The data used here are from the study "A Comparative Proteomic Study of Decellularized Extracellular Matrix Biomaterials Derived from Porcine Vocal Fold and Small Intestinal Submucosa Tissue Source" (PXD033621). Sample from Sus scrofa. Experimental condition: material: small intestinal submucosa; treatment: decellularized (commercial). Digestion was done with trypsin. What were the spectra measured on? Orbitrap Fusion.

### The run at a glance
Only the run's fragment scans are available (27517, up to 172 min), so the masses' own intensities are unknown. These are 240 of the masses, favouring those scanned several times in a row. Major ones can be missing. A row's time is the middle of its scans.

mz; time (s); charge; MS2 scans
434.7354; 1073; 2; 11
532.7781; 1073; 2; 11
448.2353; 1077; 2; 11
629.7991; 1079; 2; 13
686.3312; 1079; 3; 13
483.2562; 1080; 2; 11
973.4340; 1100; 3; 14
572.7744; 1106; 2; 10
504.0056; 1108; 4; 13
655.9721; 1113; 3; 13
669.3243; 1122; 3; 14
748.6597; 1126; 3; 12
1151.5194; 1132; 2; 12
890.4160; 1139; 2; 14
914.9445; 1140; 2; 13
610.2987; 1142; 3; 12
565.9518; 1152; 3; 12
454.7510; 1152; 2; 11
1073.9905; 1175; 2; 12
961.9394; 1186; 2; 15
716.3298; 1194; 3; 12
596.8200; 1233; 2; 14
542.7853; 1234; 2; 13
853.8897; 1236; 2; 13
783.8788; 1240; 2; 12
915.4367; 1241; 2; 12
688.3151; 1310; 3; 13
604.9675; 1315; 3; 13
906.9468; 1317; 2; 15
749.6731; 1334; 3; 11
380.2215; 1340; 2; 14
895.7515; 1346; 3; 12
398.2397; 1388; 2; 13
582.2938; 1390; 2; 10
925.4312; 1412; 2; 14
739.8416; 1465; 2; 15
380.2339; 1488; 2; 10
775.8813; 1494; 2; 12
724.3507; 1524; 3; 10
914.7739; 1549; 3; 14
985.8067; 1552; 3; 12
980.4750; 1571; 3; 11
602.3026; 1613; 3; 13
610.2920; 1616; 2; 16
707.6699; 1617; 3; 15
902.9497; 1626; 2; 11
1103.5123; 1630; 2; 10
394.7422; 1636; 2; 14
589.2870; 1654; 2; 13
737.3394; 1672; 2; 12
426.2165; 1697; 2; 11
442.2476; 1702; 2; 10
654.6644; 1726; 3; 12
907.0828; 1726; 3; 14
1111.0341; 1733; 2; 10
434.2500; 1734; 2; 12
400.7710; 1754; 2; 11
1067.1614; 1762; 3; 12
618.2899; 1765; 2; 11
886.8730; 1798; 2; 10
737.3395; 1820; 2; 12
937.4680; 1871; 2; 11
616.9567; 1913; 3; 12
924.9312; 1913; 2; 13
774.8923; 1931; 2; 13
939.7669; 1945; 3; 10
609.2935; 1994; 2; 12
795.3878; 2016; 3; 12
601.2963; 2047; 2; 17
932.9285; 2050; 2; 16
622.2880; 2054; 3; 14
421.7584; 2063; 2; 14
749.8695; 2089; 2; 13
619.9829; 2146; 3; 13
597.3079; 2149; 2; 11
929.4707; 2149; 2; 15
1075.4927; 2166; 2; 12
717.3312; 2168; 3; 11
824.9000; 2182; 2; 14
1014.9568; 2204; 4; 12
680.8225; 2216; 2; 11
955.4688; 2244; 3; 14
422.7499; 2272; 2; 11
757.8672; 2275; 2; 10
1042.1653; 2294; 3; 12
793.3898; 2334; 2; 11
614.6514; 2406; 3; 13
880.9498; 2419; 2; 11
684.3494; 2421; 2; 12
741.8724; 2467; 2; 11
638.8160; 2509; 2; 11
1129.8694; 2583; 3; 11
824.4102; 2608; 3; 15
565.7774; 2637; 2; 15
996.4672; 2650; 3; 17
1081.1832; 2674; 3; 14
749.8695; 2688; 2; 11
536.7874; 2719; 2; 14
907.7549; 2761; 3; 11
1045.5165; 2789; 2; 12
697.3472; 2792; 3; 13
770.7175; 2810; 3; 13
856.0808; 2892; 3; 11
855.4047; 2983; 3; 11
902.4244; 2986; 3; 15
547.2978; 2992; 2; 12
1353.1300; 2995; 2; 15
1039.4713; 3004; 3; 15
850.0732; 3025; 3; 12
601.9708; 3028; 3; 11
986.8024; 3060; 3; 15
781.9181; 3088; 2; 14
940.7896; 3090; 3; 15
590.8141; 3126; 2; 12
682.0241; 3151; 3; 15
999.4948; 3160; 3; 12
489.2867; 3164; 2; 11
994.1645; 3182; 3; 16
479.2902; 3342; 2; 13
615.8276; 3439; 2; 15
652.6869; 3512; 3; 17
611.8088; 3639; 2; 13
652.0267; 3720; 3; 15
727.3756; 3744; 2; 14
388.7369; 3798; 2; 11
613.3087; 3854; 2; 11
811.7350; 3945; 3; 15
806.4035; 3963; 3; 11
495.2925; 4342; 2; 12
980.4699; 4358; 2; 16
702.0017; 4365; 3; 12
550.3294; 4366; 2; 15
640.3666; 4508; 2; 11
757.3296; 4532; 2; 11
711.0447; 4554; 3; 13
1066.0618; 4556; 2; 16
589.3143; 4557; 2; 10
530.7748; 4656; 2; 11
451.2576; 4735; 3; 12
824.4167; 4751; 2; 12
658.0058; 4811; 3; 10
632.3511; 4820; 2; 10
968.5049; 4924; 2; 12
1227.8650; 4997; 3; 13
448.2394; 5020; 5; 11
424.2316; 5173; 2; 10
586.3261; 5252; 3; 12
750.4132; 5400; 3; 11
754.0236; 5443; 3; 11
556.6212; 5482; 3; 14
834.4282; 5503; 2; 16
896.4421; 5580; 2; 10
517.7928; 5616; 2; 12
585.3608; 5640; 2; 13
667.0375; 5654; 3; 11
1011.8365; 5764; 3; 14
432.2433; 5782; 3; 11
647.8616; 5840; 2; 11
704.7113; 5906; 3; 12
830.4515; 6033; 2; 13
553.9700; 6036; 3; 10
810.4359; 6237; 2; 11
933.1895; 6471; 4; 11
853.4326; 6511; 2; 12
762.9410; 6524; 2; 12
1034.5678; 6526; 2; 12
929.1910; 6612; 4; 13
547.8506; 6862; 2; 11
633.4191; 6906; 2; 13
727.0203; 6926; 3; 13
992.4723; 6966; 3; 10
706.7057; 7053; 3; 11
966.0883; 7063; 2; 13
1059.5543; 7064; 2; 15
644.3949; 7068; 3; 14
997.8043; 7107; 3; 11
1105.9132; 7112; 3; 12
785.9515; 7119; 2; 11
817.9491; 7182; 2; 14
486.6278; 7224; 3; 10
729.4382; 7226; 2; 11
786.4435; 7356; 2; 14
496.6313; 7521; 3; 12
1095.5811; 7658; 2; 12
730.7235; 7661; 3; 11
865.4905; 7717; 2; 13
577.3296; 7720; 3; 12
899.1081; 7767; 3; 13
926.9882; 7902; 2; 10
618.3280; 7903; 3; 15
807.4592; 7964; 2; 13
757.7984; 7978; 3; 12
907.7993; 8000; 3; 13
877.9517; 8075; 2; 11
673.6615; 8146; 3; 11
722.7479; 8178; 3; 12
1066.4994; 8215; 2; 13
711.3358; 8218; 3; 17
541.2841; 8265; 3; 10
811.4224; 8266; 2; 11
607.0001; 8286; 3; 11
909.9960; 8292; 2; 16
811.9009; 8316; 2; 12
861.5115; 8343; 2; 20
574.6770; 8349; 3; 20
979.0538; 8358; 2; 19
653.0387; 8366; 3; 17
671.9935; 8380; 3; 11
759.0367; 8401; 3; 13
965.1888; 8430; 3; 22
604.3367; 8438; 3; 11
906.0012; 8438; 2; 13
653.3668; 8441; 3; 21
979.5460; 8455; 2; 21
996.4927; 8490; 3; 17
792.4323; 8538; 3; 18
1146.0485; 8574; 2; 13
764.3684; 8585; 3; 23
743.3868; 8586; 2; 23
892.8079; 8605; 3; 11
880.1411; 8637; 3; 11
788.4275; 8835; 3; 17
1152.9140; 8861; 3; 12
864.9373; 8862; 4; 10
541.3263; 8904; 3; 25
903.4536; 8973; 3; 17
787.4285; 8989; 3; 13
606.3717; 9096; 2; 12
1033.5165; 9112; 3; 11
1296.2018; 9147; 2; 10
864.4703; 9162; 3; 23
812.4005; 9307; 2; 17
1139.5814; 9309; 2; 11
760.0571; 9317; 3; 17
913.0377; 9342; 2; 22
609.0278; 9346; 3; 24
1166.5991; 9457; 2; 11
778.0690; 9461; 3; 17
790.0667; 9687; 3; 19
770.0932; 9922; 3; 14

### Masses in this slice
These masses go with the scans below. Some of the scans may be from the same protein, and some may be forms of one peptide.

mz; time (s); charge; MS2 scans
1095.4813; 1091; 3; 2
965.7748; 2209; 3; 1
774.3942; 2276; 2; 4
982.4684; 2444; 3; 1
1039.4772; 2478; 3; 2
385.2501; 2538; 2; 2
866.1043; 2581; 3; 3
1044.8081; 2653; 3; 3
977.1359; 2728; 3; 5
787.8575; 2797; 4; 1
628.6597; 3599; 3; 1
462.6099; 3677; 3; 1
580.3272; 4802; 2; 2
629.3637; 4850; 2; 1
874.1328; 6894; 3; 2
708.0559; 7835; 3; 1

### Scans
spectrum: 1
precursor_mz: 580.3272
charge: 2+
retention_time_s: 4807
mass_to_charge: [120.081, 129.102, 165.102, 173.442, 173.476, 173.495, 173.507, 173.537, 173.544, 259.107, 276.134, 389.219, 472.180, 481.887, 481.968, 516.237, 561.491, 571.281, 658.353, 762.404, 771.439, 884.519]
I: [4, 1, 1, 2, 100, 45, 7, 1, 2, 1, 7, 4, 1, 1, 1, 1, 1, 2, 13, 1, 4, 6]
Putative IDs:
1. FQLLPEGSLR [very likely, 90%]
Source protein: Hemicentin-2 (A0A8D1UTX6)
Fragment assignments: {"120.081": "imm F", "259.107": "b2-NH3", "276.134": "b2", "389.219": "b3", "658.353": "y6", "771.439": "y7", "884.519": "y8"}

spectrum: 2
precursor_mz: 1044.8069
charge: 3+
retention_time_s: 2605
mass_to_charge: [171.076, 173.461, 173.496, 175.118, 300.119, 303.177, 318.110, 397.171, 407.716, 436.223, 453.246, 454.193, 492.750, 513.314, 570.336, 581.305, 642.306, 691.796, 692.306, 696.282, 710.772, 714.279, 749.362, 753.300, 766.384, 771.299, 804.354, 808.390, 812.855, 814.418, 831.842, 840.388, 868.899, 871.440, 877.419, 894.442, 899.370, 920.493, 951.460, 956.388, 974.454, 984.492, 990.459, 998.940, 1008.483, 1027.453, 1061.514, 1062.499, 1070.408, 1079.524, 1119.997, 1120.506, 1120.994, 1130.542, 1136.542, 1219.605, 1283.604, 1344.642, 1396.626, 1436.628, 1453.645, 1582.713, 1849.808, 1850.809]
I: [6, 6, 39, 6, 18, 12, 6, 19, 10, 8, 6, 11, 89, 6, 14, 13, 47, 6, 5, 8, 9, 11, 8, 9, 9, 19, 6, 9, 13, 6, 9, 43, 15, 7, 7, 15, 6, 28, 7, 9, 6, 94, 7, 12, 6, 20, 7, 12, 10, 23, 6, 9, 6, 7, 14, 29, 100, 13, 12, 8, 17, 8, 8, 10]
Putative IDs:
1. GPQGLQGQQGGAGP(ox)M(ox)GPP(ox)GEP(ox)GEP(ox)GPM(ox)GPIGAR [toss-up, 50%]
2. GPQGLQGQQGGAGP(ox)M(ox)GPP(ox)GEP(ox)GEP(ox)GP(ox)MGPIGAR [long shot, 20%]
Source protein: Collagen type V alpha 2 chain (COL5A2, A0A8D0XNT6), if the peptide is right
Fragment assignments (best match): {"171.076": "internal GP(ox)", "175.118": "y1", "300.119": "internal P(ox)GE", "303.177": "y3", "318.110": "internal GP(ox)M(ox)", "397.171": "internal PP(ox)GE", "407.716": "y8 2+", "436.223": "y9 2+", "453.246": "b5", "492.750": "y10 2+", "513.314": "y5", "570.336": "y6", "581.305": "b6", "642.306": "y13 2+", "749.362": "b8-NH3", "766.384": "b8", "808.390": "y17-CH4SO 2+", "814.418": "y8", "840.388": "y17 2+", "868.899": "y18 2+", "871.440": "y9", "877.419": "b9-NH3", "894.442": "b9", "920.493": "y10-CH4SO", "951.460": "b10", "984.492": "y10", "998.940": "y20 2+", "1008.483": "b11", "1027.453": "y21 2+", "1061.514": "b12-H2O", "1062.499": "b12-NH3", "1079.524": "b12", "1119.997": "y24 2+", "1120.506": "y24 2+ isotope", "1136.542": "b13", "1219.605": "y13-CH4SO", "1283.604": "y13", "1396.626": "b15", "1436.628": "b16-NH3", "1453.645": "b16", "1582.713": "y16", "1849.808": "b20", "1850.809": "b20 isotope"}

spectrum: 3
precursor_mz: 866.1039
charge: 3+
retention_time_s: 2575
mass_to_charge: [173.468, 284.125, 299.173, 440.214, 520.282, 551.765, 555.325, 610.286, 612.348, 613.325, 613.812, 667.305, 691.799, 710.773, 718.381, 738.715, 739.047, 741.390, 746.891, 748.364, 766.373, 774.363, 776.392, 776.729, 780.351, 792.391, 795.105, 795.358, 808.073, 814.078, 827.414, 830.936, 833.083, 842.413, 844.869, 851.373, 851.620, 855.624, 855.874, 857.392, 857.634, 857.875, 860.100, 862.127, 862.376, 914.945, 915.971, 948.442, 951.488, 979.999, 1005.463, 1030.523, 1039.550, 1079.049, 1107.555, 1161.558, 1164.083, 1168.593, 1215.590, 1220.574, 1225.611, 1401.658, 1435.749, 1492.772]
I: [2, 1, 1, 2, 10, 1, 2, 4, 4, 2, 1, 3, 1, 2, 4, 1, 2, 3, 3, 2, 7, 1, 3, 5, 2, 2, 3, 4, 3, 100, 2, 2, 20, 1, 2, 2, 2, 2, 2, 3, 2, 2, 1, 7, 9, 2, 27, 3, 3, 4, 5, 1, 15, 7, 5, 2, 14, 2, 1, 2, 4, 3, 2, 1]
Putative IDs:
1. VGP(ox)P(ox)GPTGAP(ox)GPAGPLGEP(ox)GKEGPP(ox)GLR [likely, 70%]
Source protein: Collagen type V alpha 2 chain (COL5A2, A0A8D0XNT6), if the peptide is right
Fragment assignments: {"284.125": "internal GP(ox)P(ox)", "299.173": "internal P(ox)GK", "440.214": "b5", "520.282": "y10 2+", "555.325": "y5", "612.348": "y6", "718.381": "y14 2+", "741.390": "y7", "746.891": "y15 2+", "748.364": "b9-H2O", "766.373": "b9", "776.392": "y25 3+", "776.729": "y25 3+ isotope", "814.078": "y26 3+", "830.936": "y17 2+", "833.083": "y27 3+", "860.100": "parent-H2O 3+", "915.971": "y19 2+", "951.488": "y20 2+", "979.999": "y21 2+", "1030.523": "y22 2+", "1039.550": "y10", "1079.049": "y23 2+", "1107.555": "y24 2+", "1161.558": "b14", "1164.083": "y25 2+", "1168.593": "y11", "1225.611": "y12", "1435.749": "y14", "1492.772": "y15"}

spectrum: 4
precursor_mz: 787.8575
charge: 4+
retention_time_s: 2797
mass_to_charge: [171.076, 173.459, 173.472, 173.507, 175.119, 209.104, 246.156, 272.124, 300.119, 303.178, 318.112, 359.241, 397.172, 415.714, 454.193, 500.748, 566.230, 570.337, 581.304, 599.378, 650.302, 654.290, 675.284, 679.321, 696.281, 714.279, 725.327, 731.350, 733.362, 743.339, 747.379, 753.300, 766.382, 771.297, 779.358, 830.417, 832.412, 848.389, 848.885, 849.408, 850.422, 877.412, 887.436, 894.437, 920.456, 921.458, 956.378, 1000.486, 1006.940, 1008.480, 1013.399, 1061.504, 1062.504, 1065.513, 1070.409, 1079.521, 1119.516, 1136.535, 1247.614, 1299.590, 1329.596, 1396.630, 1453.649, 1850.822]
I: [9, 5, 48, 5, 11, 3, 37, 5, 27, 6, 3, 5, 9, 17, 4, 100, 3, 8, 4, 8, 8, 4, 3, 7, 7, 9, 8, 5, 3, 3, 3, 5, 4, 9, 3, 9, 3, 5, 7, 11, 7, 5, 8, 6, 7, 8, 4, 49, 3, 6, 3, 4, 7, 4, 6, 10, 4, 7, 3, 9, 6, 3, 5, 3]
Putative IDs:
1. GPQGLQGQQGGAGP(ox)M(ox)GPP(ox)GEP(ox)GEP(ox)GP(ox)M(ox)GPIGAR [toss-up, 55%]
2. GPQGLQGQQGGAGP(ox)M(ox)GPP(ox)GEP(ox)GEP(ox)GPM(ox)GP(ox)IGAR [long shot, 10%]
Source protein: Collagen type V alpha 2 chain (COL5A2, A0A8D0XNT6), if the peptide is right
Fragment assignments (best match): {"171.076": "internal GP(ox)", "175.119": "y1", "246.156": "y2", "300.119": "internal P(ox)GE", "303.178": "y3", "318.112": "internal GP(ox)M(ox)", "397.172": "internal PP(ox)GE", "415.714": "y8 2+", "500.748": "y10 2+", "570.337": "y6", "581.304": "b6", "650.302": "y13 2+", "743.339": "y15 2+", "766.382": "b8", "830.417": "y8", "848.389": "y17 2+", "848.885": "y17 2+ isotope", "877.412": "b9-NH3", "887.436": "y9", "894.437": "b9", "1000.486": "y10", "1006.940": "y20 2+", "1008.480": "b11", "1061.504": "b12-H2O", "1062.504": "b12-NH3", "1079.521": "b12", "1119.516": "b13-NH3", "1136.535": "b13", "1299.590": "y13", "1396.630": "b15", "1453.649": "b16"}

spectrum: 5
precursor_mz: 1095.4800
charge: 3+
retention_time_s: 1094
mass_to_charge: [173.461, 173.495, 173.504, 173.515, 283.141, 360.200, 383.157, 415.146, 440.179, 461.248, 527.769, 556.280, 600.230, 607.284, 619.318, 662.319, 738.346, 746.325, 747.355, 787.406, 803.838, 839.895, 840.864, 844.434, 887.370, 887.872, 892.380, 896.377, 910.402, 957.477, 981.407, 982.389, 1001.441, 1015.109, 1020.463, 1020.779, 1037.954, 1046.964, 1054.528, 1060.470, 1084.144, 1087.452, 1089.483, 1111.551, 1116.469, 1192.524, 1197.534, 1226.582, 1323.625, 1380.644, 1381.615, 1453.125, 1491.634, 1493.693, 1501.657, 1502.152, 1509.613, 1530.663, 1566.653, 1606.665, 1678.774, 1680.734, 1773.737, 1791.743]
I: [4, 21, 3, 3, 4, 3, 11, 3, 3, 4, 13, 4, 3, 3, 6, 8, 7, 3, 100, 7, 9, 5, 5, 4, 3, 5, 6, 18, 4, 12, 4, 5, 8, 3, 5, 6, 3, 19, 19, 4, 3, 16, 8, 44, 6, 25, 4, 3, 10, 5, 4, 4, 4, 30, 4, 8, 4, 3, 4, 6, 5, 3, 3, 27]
Putative IDs:
1. GPAGPP(ox)GGP(ox)GDKGDP(ox)GEDGQP(ox)GPDGPP(ox)GPAGTTGQR [likely, 70%]
Source protein: Collagen type V alpha 2 chain (COL5A2, A0A8D0XNT6), if the peptide is right
Fragment assignments: {"283.141": "b4", "360.200": "y3", "383.157": "internal P(ox)GPD", "415.146": "internal DP(ox)GE", "440.179": "internal P(ox)GPDG", "461.248": "y4", "527.769": "y11 2+", "556.280": "y12 2+", "600.230": "internal P(ox)GEDGQ", "607.284": "b8", "619.318": "y6", "662.319": "y14 2+", "738.346": "y16-H2O 2+", "746.325": "b17 2+", "747.355": "y16 2+", "787.406": "y8", "803.838": "b18 2+", "839.895": "y18 2+", "844.434": "y9", "887.370": "b20-H2O 2+", "887.872": "b20-H2O 2+ isotope", "892.380": "b11", "896.377": "b20 2+", "957.477": "y10", "981.407": "b22 2+", "1037.954": "y22-H2O 2+", "1046.964": "y22 2+", "1054.528": "y11", "1060.470": "b13-NH3", "1087.452": "b24 2+", "1089.483": "parent-H2O 3+", "1111.551": "y12", "1192.524": "b14", "1226.582": "y13", "1323.625": "y14", "1380.644": "y15", "1453.125": "y31 2+", "1491.634": "b17", "1493.693": "y16", "1501.657": "y32 2+", "1502.152": "y32 2+ isotope", "1606.665": "b18", "1678.774": "y18", "1773.737": "b20-H2O", "1791.743": "b20"}

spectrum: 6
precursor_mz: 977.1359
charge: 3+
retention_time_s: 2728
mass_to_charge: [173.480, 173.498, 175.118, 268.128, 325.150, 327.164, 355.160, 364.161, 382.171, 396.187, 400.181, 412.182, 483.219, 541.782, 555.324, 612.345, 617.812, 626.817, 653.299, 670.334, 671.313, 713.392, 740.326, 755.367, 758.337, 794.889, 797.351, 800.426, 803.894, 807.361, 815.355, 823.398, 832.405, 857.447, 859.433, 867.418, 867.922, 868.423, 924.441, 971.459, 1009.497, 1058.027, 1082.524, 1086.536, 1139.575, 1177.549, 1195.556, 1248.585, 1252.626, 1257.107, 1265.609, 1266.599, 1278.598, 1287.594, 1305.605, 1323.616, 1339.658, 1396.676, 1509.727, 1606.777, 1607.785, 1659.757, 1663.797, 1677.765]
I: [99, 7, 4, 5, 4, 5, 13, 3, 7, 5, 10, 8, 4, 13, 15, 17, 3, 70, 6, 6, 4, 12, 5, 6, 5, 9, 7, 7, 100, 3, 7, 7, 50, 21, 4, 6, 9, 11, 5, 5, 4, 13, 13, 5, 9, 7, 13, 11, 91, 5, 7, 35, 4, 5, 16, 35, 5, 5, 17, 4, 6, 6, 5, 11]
Putative IDs:
1. GPTGSP(ox)GTSGPP(ox)GLAGPP(ox)GSP(ox)GPQGSTGPP(ox)GIR [likely, 65%]
Source protein: Collagen type V alpha 2 chain (COL5A2, A0A8D0XNT6), if the peptide is right
Fragment assignments: {"175.118": "y1", "268.128": "internal GPP(ox)", "325.150": "internal GPP(ox)G", "355.160": "internal SGPP(ox)", "382.171": "b5-H2O", "396.187": "internal P(ox)GPQ", "400.181": "b5", "541.782": "y11 2+", "555.324": "y5", "612.345": "y6", "617.812": "y13-H2O 2+", "626.817": "y13 2+", "670.334": "y14 2+", "713.392": "y7", "740.326": "b9-H2O", "755.367": "y16 2+", "758.337": "b9", "794.889": "y17-H2O 2+", "800.426": "y8", "803.894": "y17 2+", "815.355": "b10", "823.398": "y18-H2O 2+", "832.405": "y18 2+", "857.447": "y9", "867.922": "y19 2+", "868.423": "y19 2+ isotope", "971.459": "parent-NH3 3+", "1009.497": "y22 2+", "1058.027": "y23 2+", "1086.536": "y24 2+", "1139.575": "y12", "1177.549": "b14-H2O", "1195.556": "b14", "1248.585": "b15-H2O", "1252.626": "y13", "1257.107": "y28-NH3 2+", "1265.609": "y28 2+", "1266.599": "b15", "1305.605": "b16-H2O", "1323.616": "b16", "1339.658": "y14", "1396.676": "y15", "1509.727": "y16", "1606.777": "y17", "1607.785": "y17 isotope", "1659.757": "b20-H2O", "1663.797": "y18", "1677.765": "b20"}

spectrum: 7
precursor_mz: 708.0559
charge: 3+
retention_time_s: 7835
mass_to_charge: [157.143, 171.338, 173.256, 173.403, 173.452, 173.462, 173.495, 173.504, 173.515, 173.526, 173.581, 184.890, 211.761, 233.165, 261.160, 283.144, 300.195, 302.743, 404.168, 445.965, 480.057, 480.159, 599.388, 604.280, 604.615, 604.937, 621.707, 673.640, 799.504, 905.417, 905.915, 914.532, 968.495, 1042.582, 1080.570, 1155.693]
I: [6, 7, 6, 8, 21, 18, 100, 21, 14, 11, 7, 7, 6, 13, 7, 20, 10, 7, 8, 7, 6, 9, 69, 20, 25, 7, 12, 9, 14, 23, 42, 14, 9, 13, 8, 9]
Putative IDs:
1. LFVGSTQSFLQDSLPTLLR [very likely, 90%]
Source protein: Hemicentin-2 (A0A8D1UTX6)
Fragment assignments: {"233.165": "a2", "261.160": "b2", "300.195": "y5 2+", "599.388": "y5", "799.504": "y7", "914.532": "y8", "1042.582": "y9", "1080.570": "b10"}

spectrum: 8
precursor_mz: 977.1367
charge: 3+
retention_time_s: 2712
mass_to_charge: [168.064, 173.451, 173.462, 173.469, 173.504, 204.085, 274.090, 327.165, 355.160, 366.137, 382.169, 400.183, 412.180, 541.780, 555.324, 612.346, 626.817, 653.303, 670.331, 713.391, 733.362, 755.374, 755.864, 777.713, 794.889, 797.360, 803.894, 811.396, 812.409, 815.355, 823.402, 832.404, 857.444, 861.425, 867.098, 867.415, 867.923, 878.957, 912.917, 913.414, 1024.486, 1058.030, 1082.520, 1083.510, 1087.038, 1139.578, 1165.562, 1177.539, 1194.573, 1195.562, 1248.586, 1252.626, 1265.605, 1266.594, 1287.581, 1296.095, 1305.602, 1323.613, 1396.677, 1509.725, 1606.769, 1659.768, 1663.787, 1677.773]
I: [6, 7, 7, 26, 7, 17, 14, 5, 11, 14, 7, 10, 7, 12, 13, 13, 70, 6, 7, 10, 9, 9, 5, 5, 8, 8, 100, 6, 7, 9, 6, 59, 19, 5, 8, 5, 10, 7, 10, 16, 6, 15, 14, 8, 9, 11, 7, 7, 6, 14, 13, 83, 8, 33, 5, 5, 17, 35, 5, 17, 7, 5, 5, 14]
Putative IDs:
1. GPTGSP(ox)GTSGPP(ox)GLAGPP(ox)GSP(ox)GPQGSTGPP(ox)GIR [long shot, 35%]
Source protein: Collagen type V alpha 2 chain (COL5A2, A0A8D0XNT6), if the peptide is right
Fragment assignments: {"355.160": "internal SGPP(ox)", "382.169": "b5-H2O", "400.183": "b5", "541.780": "y11 2+", "555.324": "y5", "612.346": "y6", "626.817": "y13 2+", "670.331": "y14 2+", "713.391": "y7", "755.374": "y16 2+", "794.889": "y17-H2O 2+", "803.894": "y17 2+", "815.355": "b10", "823.402": "y18-H2O 2+", "832.404": "y18 2+", "857.444": "y9", "867.923": "y19 2+", "1058.030": "y23 2+", "1139.578": "y12", "1177.539": "b14-H2O", "1195.562": "b14", "1248.586": "b15-H2O", "1252.626": "y13", "1265.605": "y28 2+", "1266.594": "b15", "1305.602": "b16-H2O", "1323.613": "b16", "1396.677": "y15", "1509.725": "y16", "1606.769": "y17", "1659.768": "b20-H2O", "1663.787": "y18", "1677.773": "b20"}

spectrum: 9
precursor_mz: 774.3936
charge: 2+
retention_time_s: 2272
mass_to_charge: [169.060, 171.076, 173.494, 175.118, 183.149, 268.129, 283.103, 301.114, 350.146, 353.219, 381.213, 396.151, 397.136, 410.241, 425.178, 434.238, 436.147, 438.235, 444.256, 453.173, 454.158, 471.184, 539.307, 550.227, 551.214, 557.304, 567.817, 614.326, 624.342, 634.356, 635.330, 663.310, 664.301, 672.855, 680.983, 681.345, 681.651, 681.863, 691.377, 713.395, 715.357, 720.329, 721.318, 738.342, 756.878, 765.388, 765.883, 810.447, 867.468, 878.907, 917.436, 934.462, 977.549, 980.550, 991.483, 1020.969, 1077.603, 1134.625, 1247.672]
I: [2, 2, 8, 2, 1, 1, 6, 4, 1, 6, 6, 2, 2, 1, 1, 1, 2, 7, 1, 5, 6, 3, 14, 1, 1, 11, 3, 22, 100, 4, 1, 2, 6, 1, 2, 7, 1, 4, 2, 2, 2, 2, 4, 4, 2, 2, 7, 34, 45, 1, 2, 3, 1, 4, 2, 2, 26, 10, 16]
Putative IDs:
1. EGNP(ox)GPLGPVGP(ox)P(ox)GVR [likely, 75%]
Source protein: Collagen type V alpha 2 chain (COL5A2, A0A8D0XNT6), if the peptide is right
Fragment assignments: {"169.060": "b2-H2O", "171.076": "internal P(ox)G", "175.118": "y1", "268.129": "internal P(ox)GP", "283.103": "b3-H2O", "301.114": "b3", "381.213": "internal P(ox)GPL", "396.151": "b4-H2O", "397.136": "b4-NH3", "434.238": "y9 2+", "438.235": "internal P(ox)GPLG", "444.256": "y4", "453.173": "b5-H2O", "454.158": "b5-NH3", "471.184": "b5", "539.307": "y11 2+", "550.227": "b6-H2O", "551.214": "b6-NH3", "557.304": "y5", "567.817": "y12 2+", "614.326": "y6", "624.342": "y13 2+", "663.310": "b7-H2O", "672.855": "y14-NH3 2+", "713.395": "y7", "720.329": "b8-H2O", "721.318": "b8-NH3", "738.342": "b8", "765.388": "parent-H2O 2+", "765.883": "parent-NH3 2+", "810.447": "y8", "867.468": "y9", "917.436": "b10-NH3", "934.462": "b10", "980.550": "y10", "991.483": "b11", "1077.603": "y11", "1134.625": "y12", "1247.672": "y13"}

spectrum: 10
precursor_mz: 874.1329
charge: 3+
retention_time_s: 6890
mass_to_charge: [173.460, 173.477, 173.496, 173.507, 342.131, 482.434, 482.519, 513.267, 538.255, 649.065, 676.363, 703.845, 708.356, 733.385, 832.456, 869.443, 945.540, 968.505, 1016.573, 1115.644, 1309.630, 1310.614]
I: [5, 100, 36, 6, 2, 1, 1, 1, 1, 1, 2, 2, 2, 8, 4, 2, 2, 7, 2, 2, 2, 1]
Putative IDs:
1. SPTGAVEVQVPEDPVVALVGTDATLR [very likely, 90%]
Source protein: CD276 antigen (CD276, A0A287AY78)
Fragment assignments: {"513.267": "b6", "676.363": "y6", "733.385": "y7", "832.456": "y8", "869.443": "b9", "945.540": "y9", "968.505": "b10", "1016.573": "y10", "1115.644": "y11", "1309.630": "b13"}

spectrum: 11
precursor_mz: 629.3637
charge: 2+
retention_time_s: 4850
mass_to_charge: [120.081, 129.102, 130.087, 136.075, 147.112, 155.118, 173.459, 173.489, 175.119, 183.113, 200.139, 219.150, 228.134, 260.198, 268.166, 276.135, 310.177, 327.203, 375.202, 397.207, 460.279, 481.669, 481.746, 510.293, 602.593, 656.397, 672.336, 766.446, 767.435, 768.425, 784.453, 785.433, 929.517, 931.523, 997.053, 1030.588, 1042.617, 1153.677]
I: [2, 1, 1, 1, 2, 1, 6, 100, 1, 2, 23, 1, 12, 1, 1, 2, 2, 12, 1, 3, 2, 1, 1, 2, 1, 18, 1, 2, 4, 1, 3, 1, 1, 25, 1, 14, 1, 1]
Putative IDs:
1. NLVFQPVAELK [near certain, 99%]
Source protein: ATP-dependent 6-phosphofructokinase (A0A480PMR5)
Fragment assignments: {"120.081": "imm F", "129.102": "y1-H2O", "130.087": "y1-NH3", "147.112": "y1", "200.139": "a2", "228.134": "b2", "260.198": "y2", "268.166": "internal PVA", "276.135": "internal FQ", "310.177": "b3-NH3", "327.203": "b3", "375.202": "internal VFQ", "397.207": "internal PVAE", "460.279": "y4", "510.293": "internal PVAEL", "656.397": "y6", "766.446": "y7-H2O", "767.435": "y7-NH3", "784.453": "y7", "931.523": "y8", "1030.588": "y9"}

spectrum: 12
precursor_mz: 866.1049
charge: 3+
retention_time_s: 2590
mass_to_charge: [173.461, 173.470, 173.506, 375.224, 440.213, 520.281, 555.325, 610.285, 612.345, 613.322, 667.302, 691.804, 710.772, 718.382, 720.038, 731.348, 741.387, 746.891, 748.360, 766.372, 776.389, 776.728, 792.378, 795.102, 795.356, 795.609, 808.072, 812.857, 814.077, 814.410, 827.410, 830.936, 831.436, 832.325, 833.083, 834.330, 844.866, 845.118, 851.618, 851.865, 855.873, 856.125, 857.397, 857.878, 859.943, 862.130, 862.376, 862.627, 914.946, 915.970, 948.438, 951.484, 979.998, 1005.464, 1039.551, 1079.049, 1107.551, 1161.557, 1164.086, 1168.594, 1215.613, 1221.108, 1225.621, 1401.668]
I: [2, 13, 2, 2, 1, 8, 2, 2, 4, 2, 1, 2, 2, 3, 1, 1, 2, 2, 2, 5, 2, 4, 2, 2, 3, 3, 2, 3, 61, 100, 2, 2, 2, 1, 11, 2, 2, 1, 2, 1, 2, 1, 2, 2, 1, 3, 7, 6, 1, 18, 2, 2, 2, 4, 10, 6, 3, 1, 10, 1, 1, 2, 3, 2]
Putative IDs:
1. VGP(ox)P(ox)GPTGAP(ox)GPAGPLGEP(ox)GKEGPP(ox)GLR [likely, 70%]
Source protein: Collagen type V alpha 2 chain (COL5A2, A0A8D0XNT6), if the peptide is right
Fragment assignments: {"440.213": "b5", "520.281": "y10 2+", "555.325": "y5", "612.345": "y6", "718.382": "y14 2+", "741.387": "y7", "746.891": "y15 2+", "748.360": "b9-H2O", "766.372": "b9", "776.389": "y25 3+", "776.728": "y25 3+ isotope", "814.077": "y26 3+", "814.410": "y26 3+ isotope", "830.936": "y17 2+", "831.436": "y17 2+ isotope", "833.083": "y27 3+", "915.970": "y19 2+", "951.484": "y20 2+", "979.998": "y21 2+", "1039.551": "y10", "1079.049": "y23 2+", "1107.551": "y24 2+", "1161.557": "b14", "1164.086": "y25 2+", "1168.594": "y11", "1225.621": "y12"}

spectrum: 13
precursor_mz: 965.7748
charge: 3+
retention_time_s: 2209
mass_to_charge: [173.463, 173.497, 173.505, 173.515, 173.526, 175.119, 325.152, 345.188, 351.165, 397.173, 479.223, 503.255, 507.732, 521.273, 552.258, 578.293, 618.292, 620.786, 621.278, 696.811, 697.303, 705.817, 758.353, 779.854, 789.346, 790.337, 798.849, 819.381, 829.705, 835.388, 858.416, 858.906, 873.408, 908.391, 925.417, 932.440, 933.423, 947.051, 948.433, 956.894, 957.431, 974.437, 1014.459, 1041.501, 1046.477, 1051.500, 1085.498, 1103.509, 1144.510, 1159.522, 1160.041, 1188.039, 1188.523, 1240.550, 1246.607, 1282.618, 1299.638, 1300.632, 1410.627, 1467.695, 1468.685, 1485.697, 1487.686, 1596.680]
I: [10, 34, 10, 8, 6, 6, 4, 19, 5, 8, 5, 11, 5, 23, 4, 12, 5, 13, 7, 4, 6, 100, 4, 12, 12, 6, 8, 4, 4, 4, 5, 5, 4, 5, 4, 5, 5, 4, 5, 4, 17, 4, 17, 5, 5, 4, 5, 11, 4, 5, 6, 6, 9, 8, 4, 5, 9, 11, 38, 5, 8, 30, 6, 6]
Putative IDs:
1. GPP(ox)GPVGP(ox)PGSNGPVGEP(ox)GPEGPAGNDGTP(ox)GR [long shot, 35%]
2. GP(ox)PGPVGPP(ox)GSNGPVGEP(ox)GPEGPAGNDGTP(ox)GR [long shot, 35%]
Source protein: Collagen type V alpha 2 chain (COL5A2, A0A8D0XNT6), if the peptide is right
Fragment assignments (best match): {"175.119": "y1", "325.152": "b4", "345.188": "y3", "397.173": "internal EP(ox)GP", "479.223": "y10 2+", "503.255": "y5", "507.732": "y11 2+", "521.273": "b6", "578.293": "b7", "618.292": "y6", "620.786": "y13 2+", "696.811": "y15-H2O 2+", "697.303": "y15-NH3 2+", "705.817": "y15 2+", "789.346": "y8", "790.337": "y17-NH3 2+", "798.849": "y17 2+", "925.417": "y20 2+", "932.440": "b11", "957.431": "y10", "1014.459": "y11", "1046.477": "b12", "1085.498": "b13-H2O", "1103.509": "b13", "1159.522": "y25 2+", "1188.039": "y26 2+", "1240.550": "y13", "1282.618": "b15-NH3", "1299.638": "b15", "1300.632": "b15 isotope", "1410.627": "y15", "1467.695": "b17-H2O", "1468.685": "b17-NH3", "1485.697": "b17", "1596.680": "y17"}

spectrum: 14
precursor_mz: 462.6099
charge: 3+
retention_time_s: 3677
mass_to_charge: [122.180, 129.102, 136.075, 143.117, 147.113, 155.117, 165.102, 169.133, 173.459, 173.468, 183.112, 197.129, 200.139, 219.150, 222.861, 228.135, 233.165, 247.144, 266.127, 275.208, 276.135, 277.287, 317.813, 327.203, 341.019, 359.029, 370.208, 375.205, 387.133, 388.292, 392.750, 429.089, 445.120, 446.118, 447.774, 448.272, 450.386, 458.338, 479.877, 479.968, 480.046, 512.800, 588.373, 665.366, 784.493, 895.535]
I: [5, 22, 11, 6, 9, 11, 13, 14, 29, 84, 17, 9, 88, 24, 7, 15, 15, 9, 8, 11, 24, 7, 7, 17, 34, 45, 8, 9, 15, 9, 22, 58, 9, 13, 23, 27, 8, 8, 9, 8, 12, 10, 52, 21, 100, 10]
Relative to scan 11, the neutral mass is about 128.10 Da heavier. Recurring here: that scan's b2, b3 and y1. Shifted by that mass: scan 11's y2 to 388.292 (y3 here), y4 to 588.373 (y5 here), y6 to 784.493 (y7 here).
Putative IDs:
1. NLVFQPVAELKK [near certain, 99%]
Source protein: ATP-dependent 6-phosphofructokinase (A0A480PMR5)
Fragment assignments: {"129.102": "y1-H2O", "147.113": "y1", "200.139": "a2", "228.135": "b2", "275.208": "y2", "327.203": "b3", "375.205": "internal VFQ", "388.292": "y3", "392.750": "y7 2+", "447.774": "y8-H2O 2+", "448.272": "y8-H2O 2+ isotope", "588.373": "y5", "784.493": "y7"}

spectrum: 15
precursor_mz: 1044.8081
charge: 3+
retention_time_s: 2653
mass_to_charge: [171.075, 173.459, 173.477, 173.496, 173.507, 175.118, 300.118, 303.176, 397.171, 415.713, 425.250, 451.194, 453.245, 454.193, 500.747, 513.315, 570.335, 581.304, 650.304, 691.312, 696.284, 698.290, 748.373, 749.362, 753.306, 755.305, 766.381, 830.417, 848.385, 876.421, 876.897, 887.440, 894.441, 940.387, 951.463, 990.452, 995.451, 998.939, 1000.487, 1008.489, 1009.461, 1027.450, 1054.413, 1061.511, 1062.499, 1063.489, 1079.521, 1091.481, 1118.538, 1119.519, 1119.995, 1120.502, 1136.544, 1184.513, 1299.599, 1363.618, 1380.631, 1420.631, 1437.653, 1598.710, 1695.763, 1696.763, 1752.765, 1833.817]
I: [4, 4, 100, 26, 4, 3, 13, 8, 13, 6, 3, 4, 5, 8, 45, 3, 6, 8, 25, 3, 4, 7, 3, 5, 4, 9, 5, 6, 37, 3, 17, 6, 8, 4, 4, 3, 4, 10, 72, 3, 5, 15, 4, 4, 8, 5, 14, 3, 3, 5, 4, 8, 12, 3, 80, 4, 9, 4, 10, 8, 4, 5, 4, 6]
Putative IDs:
1. GPQGLQGQQGGAGP(ox)MGPP(ox)GEP(ox)GEP(ox)GP(ox)M(ox)GPIGAR [toss-up, 40%]
2. GPQGLQGQQGGAGPM(ox)GPP(ox)GEP(ox)GEP(ox)GP(ox)M(ox)GPIGAR [long shot, 35%]
Source protein: Collagen type V alpha 2 chain (COL5A2, A0A8D0XNT6), if the peptide is right
Fragment assignments (best match): {"171.075": "internal GP(ox)", "175.118": "y1", "300.118": "internal P(ox)GE", "303.176": "y3", "397.171": "internal PP(ox)GE", "415.713": "y8 2+", "425.250": "a5", "453.245": "b5", "500.747": "y10 2+", "513.315": "y5", "570.335": "y6", "581.304": "b6", "650.304": "y13 2+", "748.373": "b8-H2O", "749.362": "b8-NH3", "766.381": "b8", "830.417": "y8", "848.385": "y17 2+", "876.897": "y18 2+", "887.440": "y9", "894.441": "b9", "951.463": "b10", "995.451": "y21-CH4SO 2+", "998.939": "y20 2+", "1000.487": "y10", "1008.489": "b11", "1027.450": "y21 2+", "1061.511": "b12-H2O", "1062.499": "b12-NH3", "1079.521": "b12", "1091.481": "y23 2+", "1118.538": "b13-H2O", "1119.519": "b13-NH3", "1119.995": "y24 2+", "1120.502": "y24 2+ isotope", "1136.544": "b13", "1299.599": "y13", "1380.631": "b15", "1420.631": "b16-NH3", "1437.653": "b16", "1598.710": "y16", "1695.763": "y17", "1696.763": "y17 isotope", "1833.817": "b20"}

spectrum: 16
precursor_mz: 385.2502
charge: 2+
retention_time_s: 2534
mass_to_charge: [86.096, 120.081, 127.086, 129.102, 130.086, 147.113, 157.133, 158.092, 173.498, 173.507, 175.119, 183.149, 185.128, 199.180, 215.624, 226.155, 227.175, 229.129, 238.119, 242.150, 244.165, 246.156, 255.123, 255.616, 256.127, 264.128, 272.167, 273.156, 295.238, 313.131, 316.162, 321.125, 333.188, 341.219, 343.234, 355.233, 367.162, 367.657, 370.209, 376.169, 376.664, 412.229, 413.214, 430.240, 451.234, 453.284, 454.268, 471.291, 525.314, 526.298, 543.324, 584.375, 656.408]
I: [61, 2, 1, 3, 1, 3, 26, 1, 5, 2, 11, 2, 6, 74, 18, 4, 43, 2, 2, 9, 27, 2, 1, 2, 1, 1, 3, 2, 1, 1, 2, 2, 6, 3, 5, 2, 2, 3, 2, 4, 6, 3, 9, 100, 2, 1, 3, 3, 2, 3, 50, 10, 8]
Putative IDs:
1. LLLPSAR [near certain, 98%]
Source protein: Catechol O-methyltransferase (COMT, Q99028)
Fragment assignments: {"86.096": "imm L/I", "158.092": "y1-NH3", "175.119": "y1", "199.180": "a2", "215.624": "y4 2+", "227.175": "b2", "229.129": "y2-NH3", "238.119": "internal PSA-H2O", "246.156": "y2", "256.127": "internal PSA", "272.167": "y5 2+", "316.162": "y3-NH3", "333.188": "y3", "412.229": "y4-H2O", "413.214": "y4-NH3", "430.240": "y4", "525.314": "y5-H2O", "526.298": "y5-NH3", "543.324": "y5", "656.408": "y6"}

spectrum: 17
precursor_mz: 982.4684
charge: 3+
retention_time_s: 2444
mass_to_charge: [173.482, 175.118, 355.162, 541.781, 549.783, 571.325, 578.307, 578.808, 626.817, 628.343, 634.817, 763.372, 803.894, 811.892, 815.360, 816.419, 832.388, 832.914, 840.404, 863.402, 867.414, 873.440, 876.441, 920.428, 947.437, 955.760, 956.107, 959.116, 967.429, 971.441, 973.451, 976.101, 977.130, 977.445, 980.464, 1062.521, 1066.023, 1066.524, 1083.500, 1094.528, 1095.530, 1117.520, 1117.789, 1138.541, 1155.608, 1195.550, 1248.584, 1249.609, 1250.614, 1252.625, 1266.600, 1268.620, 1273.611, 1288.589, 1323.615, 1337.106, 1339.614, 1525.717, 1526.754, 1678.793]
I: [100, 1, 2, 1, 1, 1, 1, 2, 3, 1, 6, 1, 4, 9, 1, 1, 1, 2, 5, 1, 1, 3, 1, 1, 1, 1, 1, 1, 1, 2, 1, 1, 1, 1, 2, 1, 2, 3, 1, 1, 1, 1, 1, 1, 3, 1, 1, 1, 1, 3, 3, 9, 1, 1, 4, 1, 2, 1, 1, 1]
Putative IDs:
1. GPTGSP(ox)GTSGPP(ox)GLAGPP(ox)GSP(ox)GPQGSTGP(ox)P(ox)GIR [long shot, 35%]
Source protein: Collagen type V alpha 2 chain (COL5A2, A0A8D0XNT6), if the peptide is right
Fragment assignments: {"175.118": "y1", "355.162": "internal SGPP(ox)", "549.783": "y11 2+", "571.325": "y5", "628.343": "y6", "634.817": "y13 2+", "763.372": "y16 2+", "811.892": "y17 2+", "815.360": "b10", "816.419": "y8", "840.404": "y18 2+", "867.414": "y19-NH3 2+", "873.440": "y9", "1066.023": "y23 2+", "1066.524": "y23 2+ isotope", "1094.528": "y24 2+", "1138.541": "y12-NH3", "1195.550": "b14", "1248.584": "b15-H2O", "1250.614": "y13-H2O", "1266.600": "b15", "1268.620": "y13", "1273.611": "y28 2+", "1323.615": "b16", "1337.106": "y30-NH3 2+", "1525.717": "y16"}

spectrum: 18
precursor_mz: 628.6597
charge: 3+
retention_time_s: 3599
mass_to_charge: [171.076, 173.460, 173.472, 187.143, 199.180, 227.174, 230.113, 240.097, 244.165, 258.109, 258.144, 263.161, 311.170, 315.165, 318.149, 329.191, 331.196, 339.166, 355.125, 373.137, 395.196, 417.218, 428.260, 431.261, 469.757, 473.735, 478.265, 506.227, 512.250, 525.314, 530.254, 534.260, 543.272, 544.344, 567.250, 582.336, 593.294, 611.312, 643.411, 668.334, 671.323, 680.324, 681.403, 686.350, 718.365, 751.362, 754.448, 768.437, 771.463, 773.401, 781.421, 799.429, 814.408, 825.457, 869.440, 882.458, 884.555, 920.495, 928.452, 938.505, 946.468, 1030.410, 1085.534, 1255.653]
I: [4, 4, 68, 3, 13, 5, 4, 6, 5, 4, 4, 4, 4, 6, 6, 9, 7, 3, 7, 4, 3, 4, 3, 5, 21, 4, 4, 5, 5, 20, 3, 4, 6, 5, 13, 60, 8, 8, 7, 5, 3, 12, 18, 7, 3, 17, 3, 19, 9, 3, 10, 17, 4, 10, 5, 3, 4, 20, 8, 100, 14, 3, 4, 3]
Putative IDs:
1. SGLGSQVGLM(ox)P(ox)GSVGPVGPR [very likely, 90%]
Source protein: Collagen type V alpha 2 chain (COL5A2, A0A8D0XNT6)
Fragment assignments: {"171.076": "internal P(ox)G", "240.097": "internal P(ox)GS-H2O", "258.109": "internal P(ox)GS", "258.144": "b3", "263.161": "y5 2+", "311.170": "internal GPVG", "315.165": "b4", "318.149": "internal GLM(ox)", "329.191": "y3", "417.218": "internal VGLM(ox)", "428.260": "y4", "469.757": "y10 2+", "512.250": "b6-H2O", "525.314": "y5", "530.254": "b6", "534.260": "y11-H2O 2+", "543.272": "y11 2+", "582.336": "y6", "611.312": "b7-H2O", "668.334": "b8-H2O", "681.403": "y7", "686.350": "b8", "768.437": "y8", "781.421": "b9-H2O", "799.429": "b9", "825.457": "y9", "920.495": "y10-H2O", "928.452": "b10-H2O", "938.505": "y10", "946.468": "b10", "1085.534": "y11", "1255.653": "y13"}

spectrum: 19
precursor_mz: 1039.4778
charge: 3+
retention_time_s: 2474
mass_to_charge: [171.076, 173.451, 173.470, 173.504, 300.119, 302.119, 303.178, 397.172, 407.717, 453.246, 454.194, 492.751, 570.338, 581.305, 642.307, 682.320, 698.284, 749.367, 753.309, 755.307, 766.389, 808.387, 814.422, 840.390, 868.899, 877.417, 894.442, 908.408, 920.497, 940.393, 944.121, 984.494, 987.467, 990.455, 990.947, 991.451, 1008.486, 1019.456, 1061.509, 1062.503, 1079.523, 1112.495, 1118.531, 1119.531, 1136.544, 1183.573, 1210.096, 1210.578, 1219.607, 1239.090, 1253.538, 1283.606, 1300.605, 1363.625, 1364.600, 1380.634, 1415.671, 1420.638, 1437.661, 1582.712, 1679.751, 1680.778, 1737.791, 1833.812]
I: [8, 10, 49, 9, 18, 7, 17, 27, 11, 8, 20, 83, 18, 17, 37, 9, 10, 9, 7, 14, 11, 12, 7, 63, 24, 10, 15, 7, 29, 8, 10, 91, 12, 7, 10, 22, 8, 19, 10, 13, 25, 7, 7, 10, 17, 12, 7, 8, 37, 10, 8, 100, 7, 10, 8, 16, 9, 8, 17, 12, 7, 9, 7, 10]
Putative IDs:
1. GPQGLQGQQGGAGPM(ox)GPP(ox)GEP(ox)GEP(ox)GPM(ox)GPIGAR [long shot, 20%]
2. GPQGLQGQQGGAGP(ox)MGPP(ox)GEP(ox)GEP(ox)GP(ox)MGPIGAR [long shot, 10%]
3. GPQGLQGQQGGAGPM(ox)GPP(ox)GEP(ox)GEP(ox)GP(ox)MGPIGAR [long shot, 10%]
Source protein: Collagen type V alpha 2 chain (COL5A2, A0A8D0XNT6), if the peptide is right
Fragment assignments (best match): {"171.076": "internal P(ox)G", "300.119": "internal P(ox)GE", "302.119": "internal GPM(ox)", "303.178": "y3", "397.172": "internal PP(ox)GE", "407.717": "y8 2+", "453.246": "b5", "492.751": "y10 2+", "570.338": "y6", "581.305": "b6", "642.307": "y13 2+", "766.389": "b8", "808.387": "y17-CH4SO 2+", "814.422": "y8", "840.390": "y17 2+", "868.899": "y18 2+", "877.417": "b9-NH3", "894.442": "b9", "920.497": "y10-CH4SO", "984.494": "y10", "990.947": "y20 2+", "991.451": "b11-NH3", "1008.486": "b11", "1019.456": "y21 2+", "1061.509": "b12-H2O", "1062.503": "b12-NH3", "1079.523": "b12", "1118.531": "b13-H2O", "1136.544": "b13", "1219.607": "y13-CH4SO", "1283.606": "y13", "1380.634": "b15", "1420.638": "b16-NH3", "1437.661": "b16", "1582.712": "y16", "1833.812": "b20"}

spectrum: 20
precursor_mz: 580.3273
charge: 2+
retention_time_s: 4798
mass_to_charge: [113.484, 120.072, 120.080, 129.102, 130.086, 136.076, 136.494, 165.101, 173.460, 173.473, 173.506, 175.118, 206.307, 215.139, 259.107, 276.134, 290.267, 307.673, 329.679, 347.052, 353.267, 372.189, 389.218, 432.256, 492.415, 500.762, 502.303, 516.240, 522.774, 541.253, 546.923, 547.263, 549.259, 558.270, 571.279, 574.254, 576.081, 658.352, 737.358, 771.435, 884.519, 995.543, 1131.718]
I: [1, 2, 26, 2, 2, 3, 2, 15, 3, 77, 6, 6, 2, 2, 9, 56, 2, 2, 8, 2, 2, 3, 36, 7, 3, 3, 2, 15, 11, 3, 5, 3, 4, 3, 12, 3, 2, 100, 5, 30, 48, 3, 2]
The same precursor as scan 1 and at about the same time. Shared peaks include scan 1's b2, b3, y6, y7 and y8.
Putative IDs:
1. FQLLPEGSLR [near certain, 99%]
Source protein: Hemicentin-2 (A0A8D1UTX6)
Fragment assignments: {"120.080": "imm F", "175.118": "y1", "259.107": "b2-NH3", "276.134": "b2", "329.679": "y6 2+", "372.189": "b3-NH3", "389.218": "b3", "432.256": "y4", "502.303": "b4", "658.352": "y6", "771.435": "y7", "884.519": "y8", "995.543": "y9-NH3"}

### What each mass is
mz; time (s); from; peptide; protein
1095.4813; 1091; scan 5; GPAGPP(ox)GGP(ox)GDKGDP(ox)GEDGQP(ox)GPDGPP(ox)GPAGTTGQR (uncertain); COL5A2, if the peptide is right
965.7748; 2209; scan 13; GPP(ox)GPVGP(ox)PGSNGPVGEP(ox)GPEGPAGNDGTP(ox)GR (only a guess); COL5A2, if the peptide is right
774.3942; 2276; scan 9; EGNP(ox)GPLGPVGP(ox)P(ox)GVR (uncertain); COL5A2, if the peptide is right
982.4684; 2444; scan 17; GPTGSP(ox)GTSGPP(ox)GLAGPP(ox)GSP(ox)GPQGSTGP(ox)P(ox)GIR (only a guess); COL5A2, if the peptide is right
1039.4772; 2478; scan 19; GPQGLQGQQGGAGPM(ox)GPP(ox)GEP(ox)GEP(ox)GPM(ox)GPIGAR (only a guess); COL5A2, if the peptide is right
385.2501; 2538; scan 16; LLLPSAR; COMT
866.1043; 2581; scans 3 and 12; VGP(ox)P(ox)GPTGAP(ox)GPAGPLGEP(ox)GKEGPP(ox)GLR (uncertain); COL5A2, if the peptide is right
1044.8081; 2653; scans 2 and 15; GPQGLQGQQGGAGP(ox)M(ox)GPP(ox)GEP(ox)GEP(ox)GPM(ox)GPIGAR (uncertain); COL5A2, if the peptide is right
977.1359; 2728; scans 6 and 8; GPTGSP(ox)GTSGPP(ox)GLAGPP(ox)GSP(ox)GPQGSTGPP(ox)GIR (uncertain); COL5A2, if the peptide is right
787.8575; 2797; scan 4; GPQGLQGQQGGAGP(ox)M(ox)GPP(ox)GEP(ox)GEP(ox)GP(ox)M(ox)GPIGAR (uncertain); COL5A2, if the peptide is right
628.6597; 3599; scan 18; SGLGSQVGLM(ox)P(ox)GSVGPVGPR; COL5A2
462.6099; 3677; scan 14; NLVFQPVAELKK; ATP-dependent 6-phosphofructokinase (A0A480PMR5)
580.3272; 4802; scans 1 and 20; FQLLPEGSLR; Hemicentin-2 (A0A8D1UTX6)
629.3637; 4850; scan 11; NLVFQPVAELK; ATP-dependent 6-phosphofructokinase (A0A480PMR5)
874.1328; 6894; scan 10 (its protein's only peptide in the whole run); SPTGAVEVQVPEDPVVALVGTDATLR; CD276 (rests on one peptide)
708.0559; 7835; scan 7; LFVGSTQSFLQDSLPTLLR; Hemicentin-2 (A0A8D1UTX6)

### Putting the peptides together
- Scans 1, 7 and 20: 2 peptides of Hemicentin-2 (A0A8D1UTX6). These scans cover residues 3717-3726 and 4525-4543 of its 5043 residues.
- Scans 11 and 14: 2 peptides of ATP-dependent 6-phosphofructokinase (A0A480PMR5). These scans cover residues 717-728 of its 781 residues.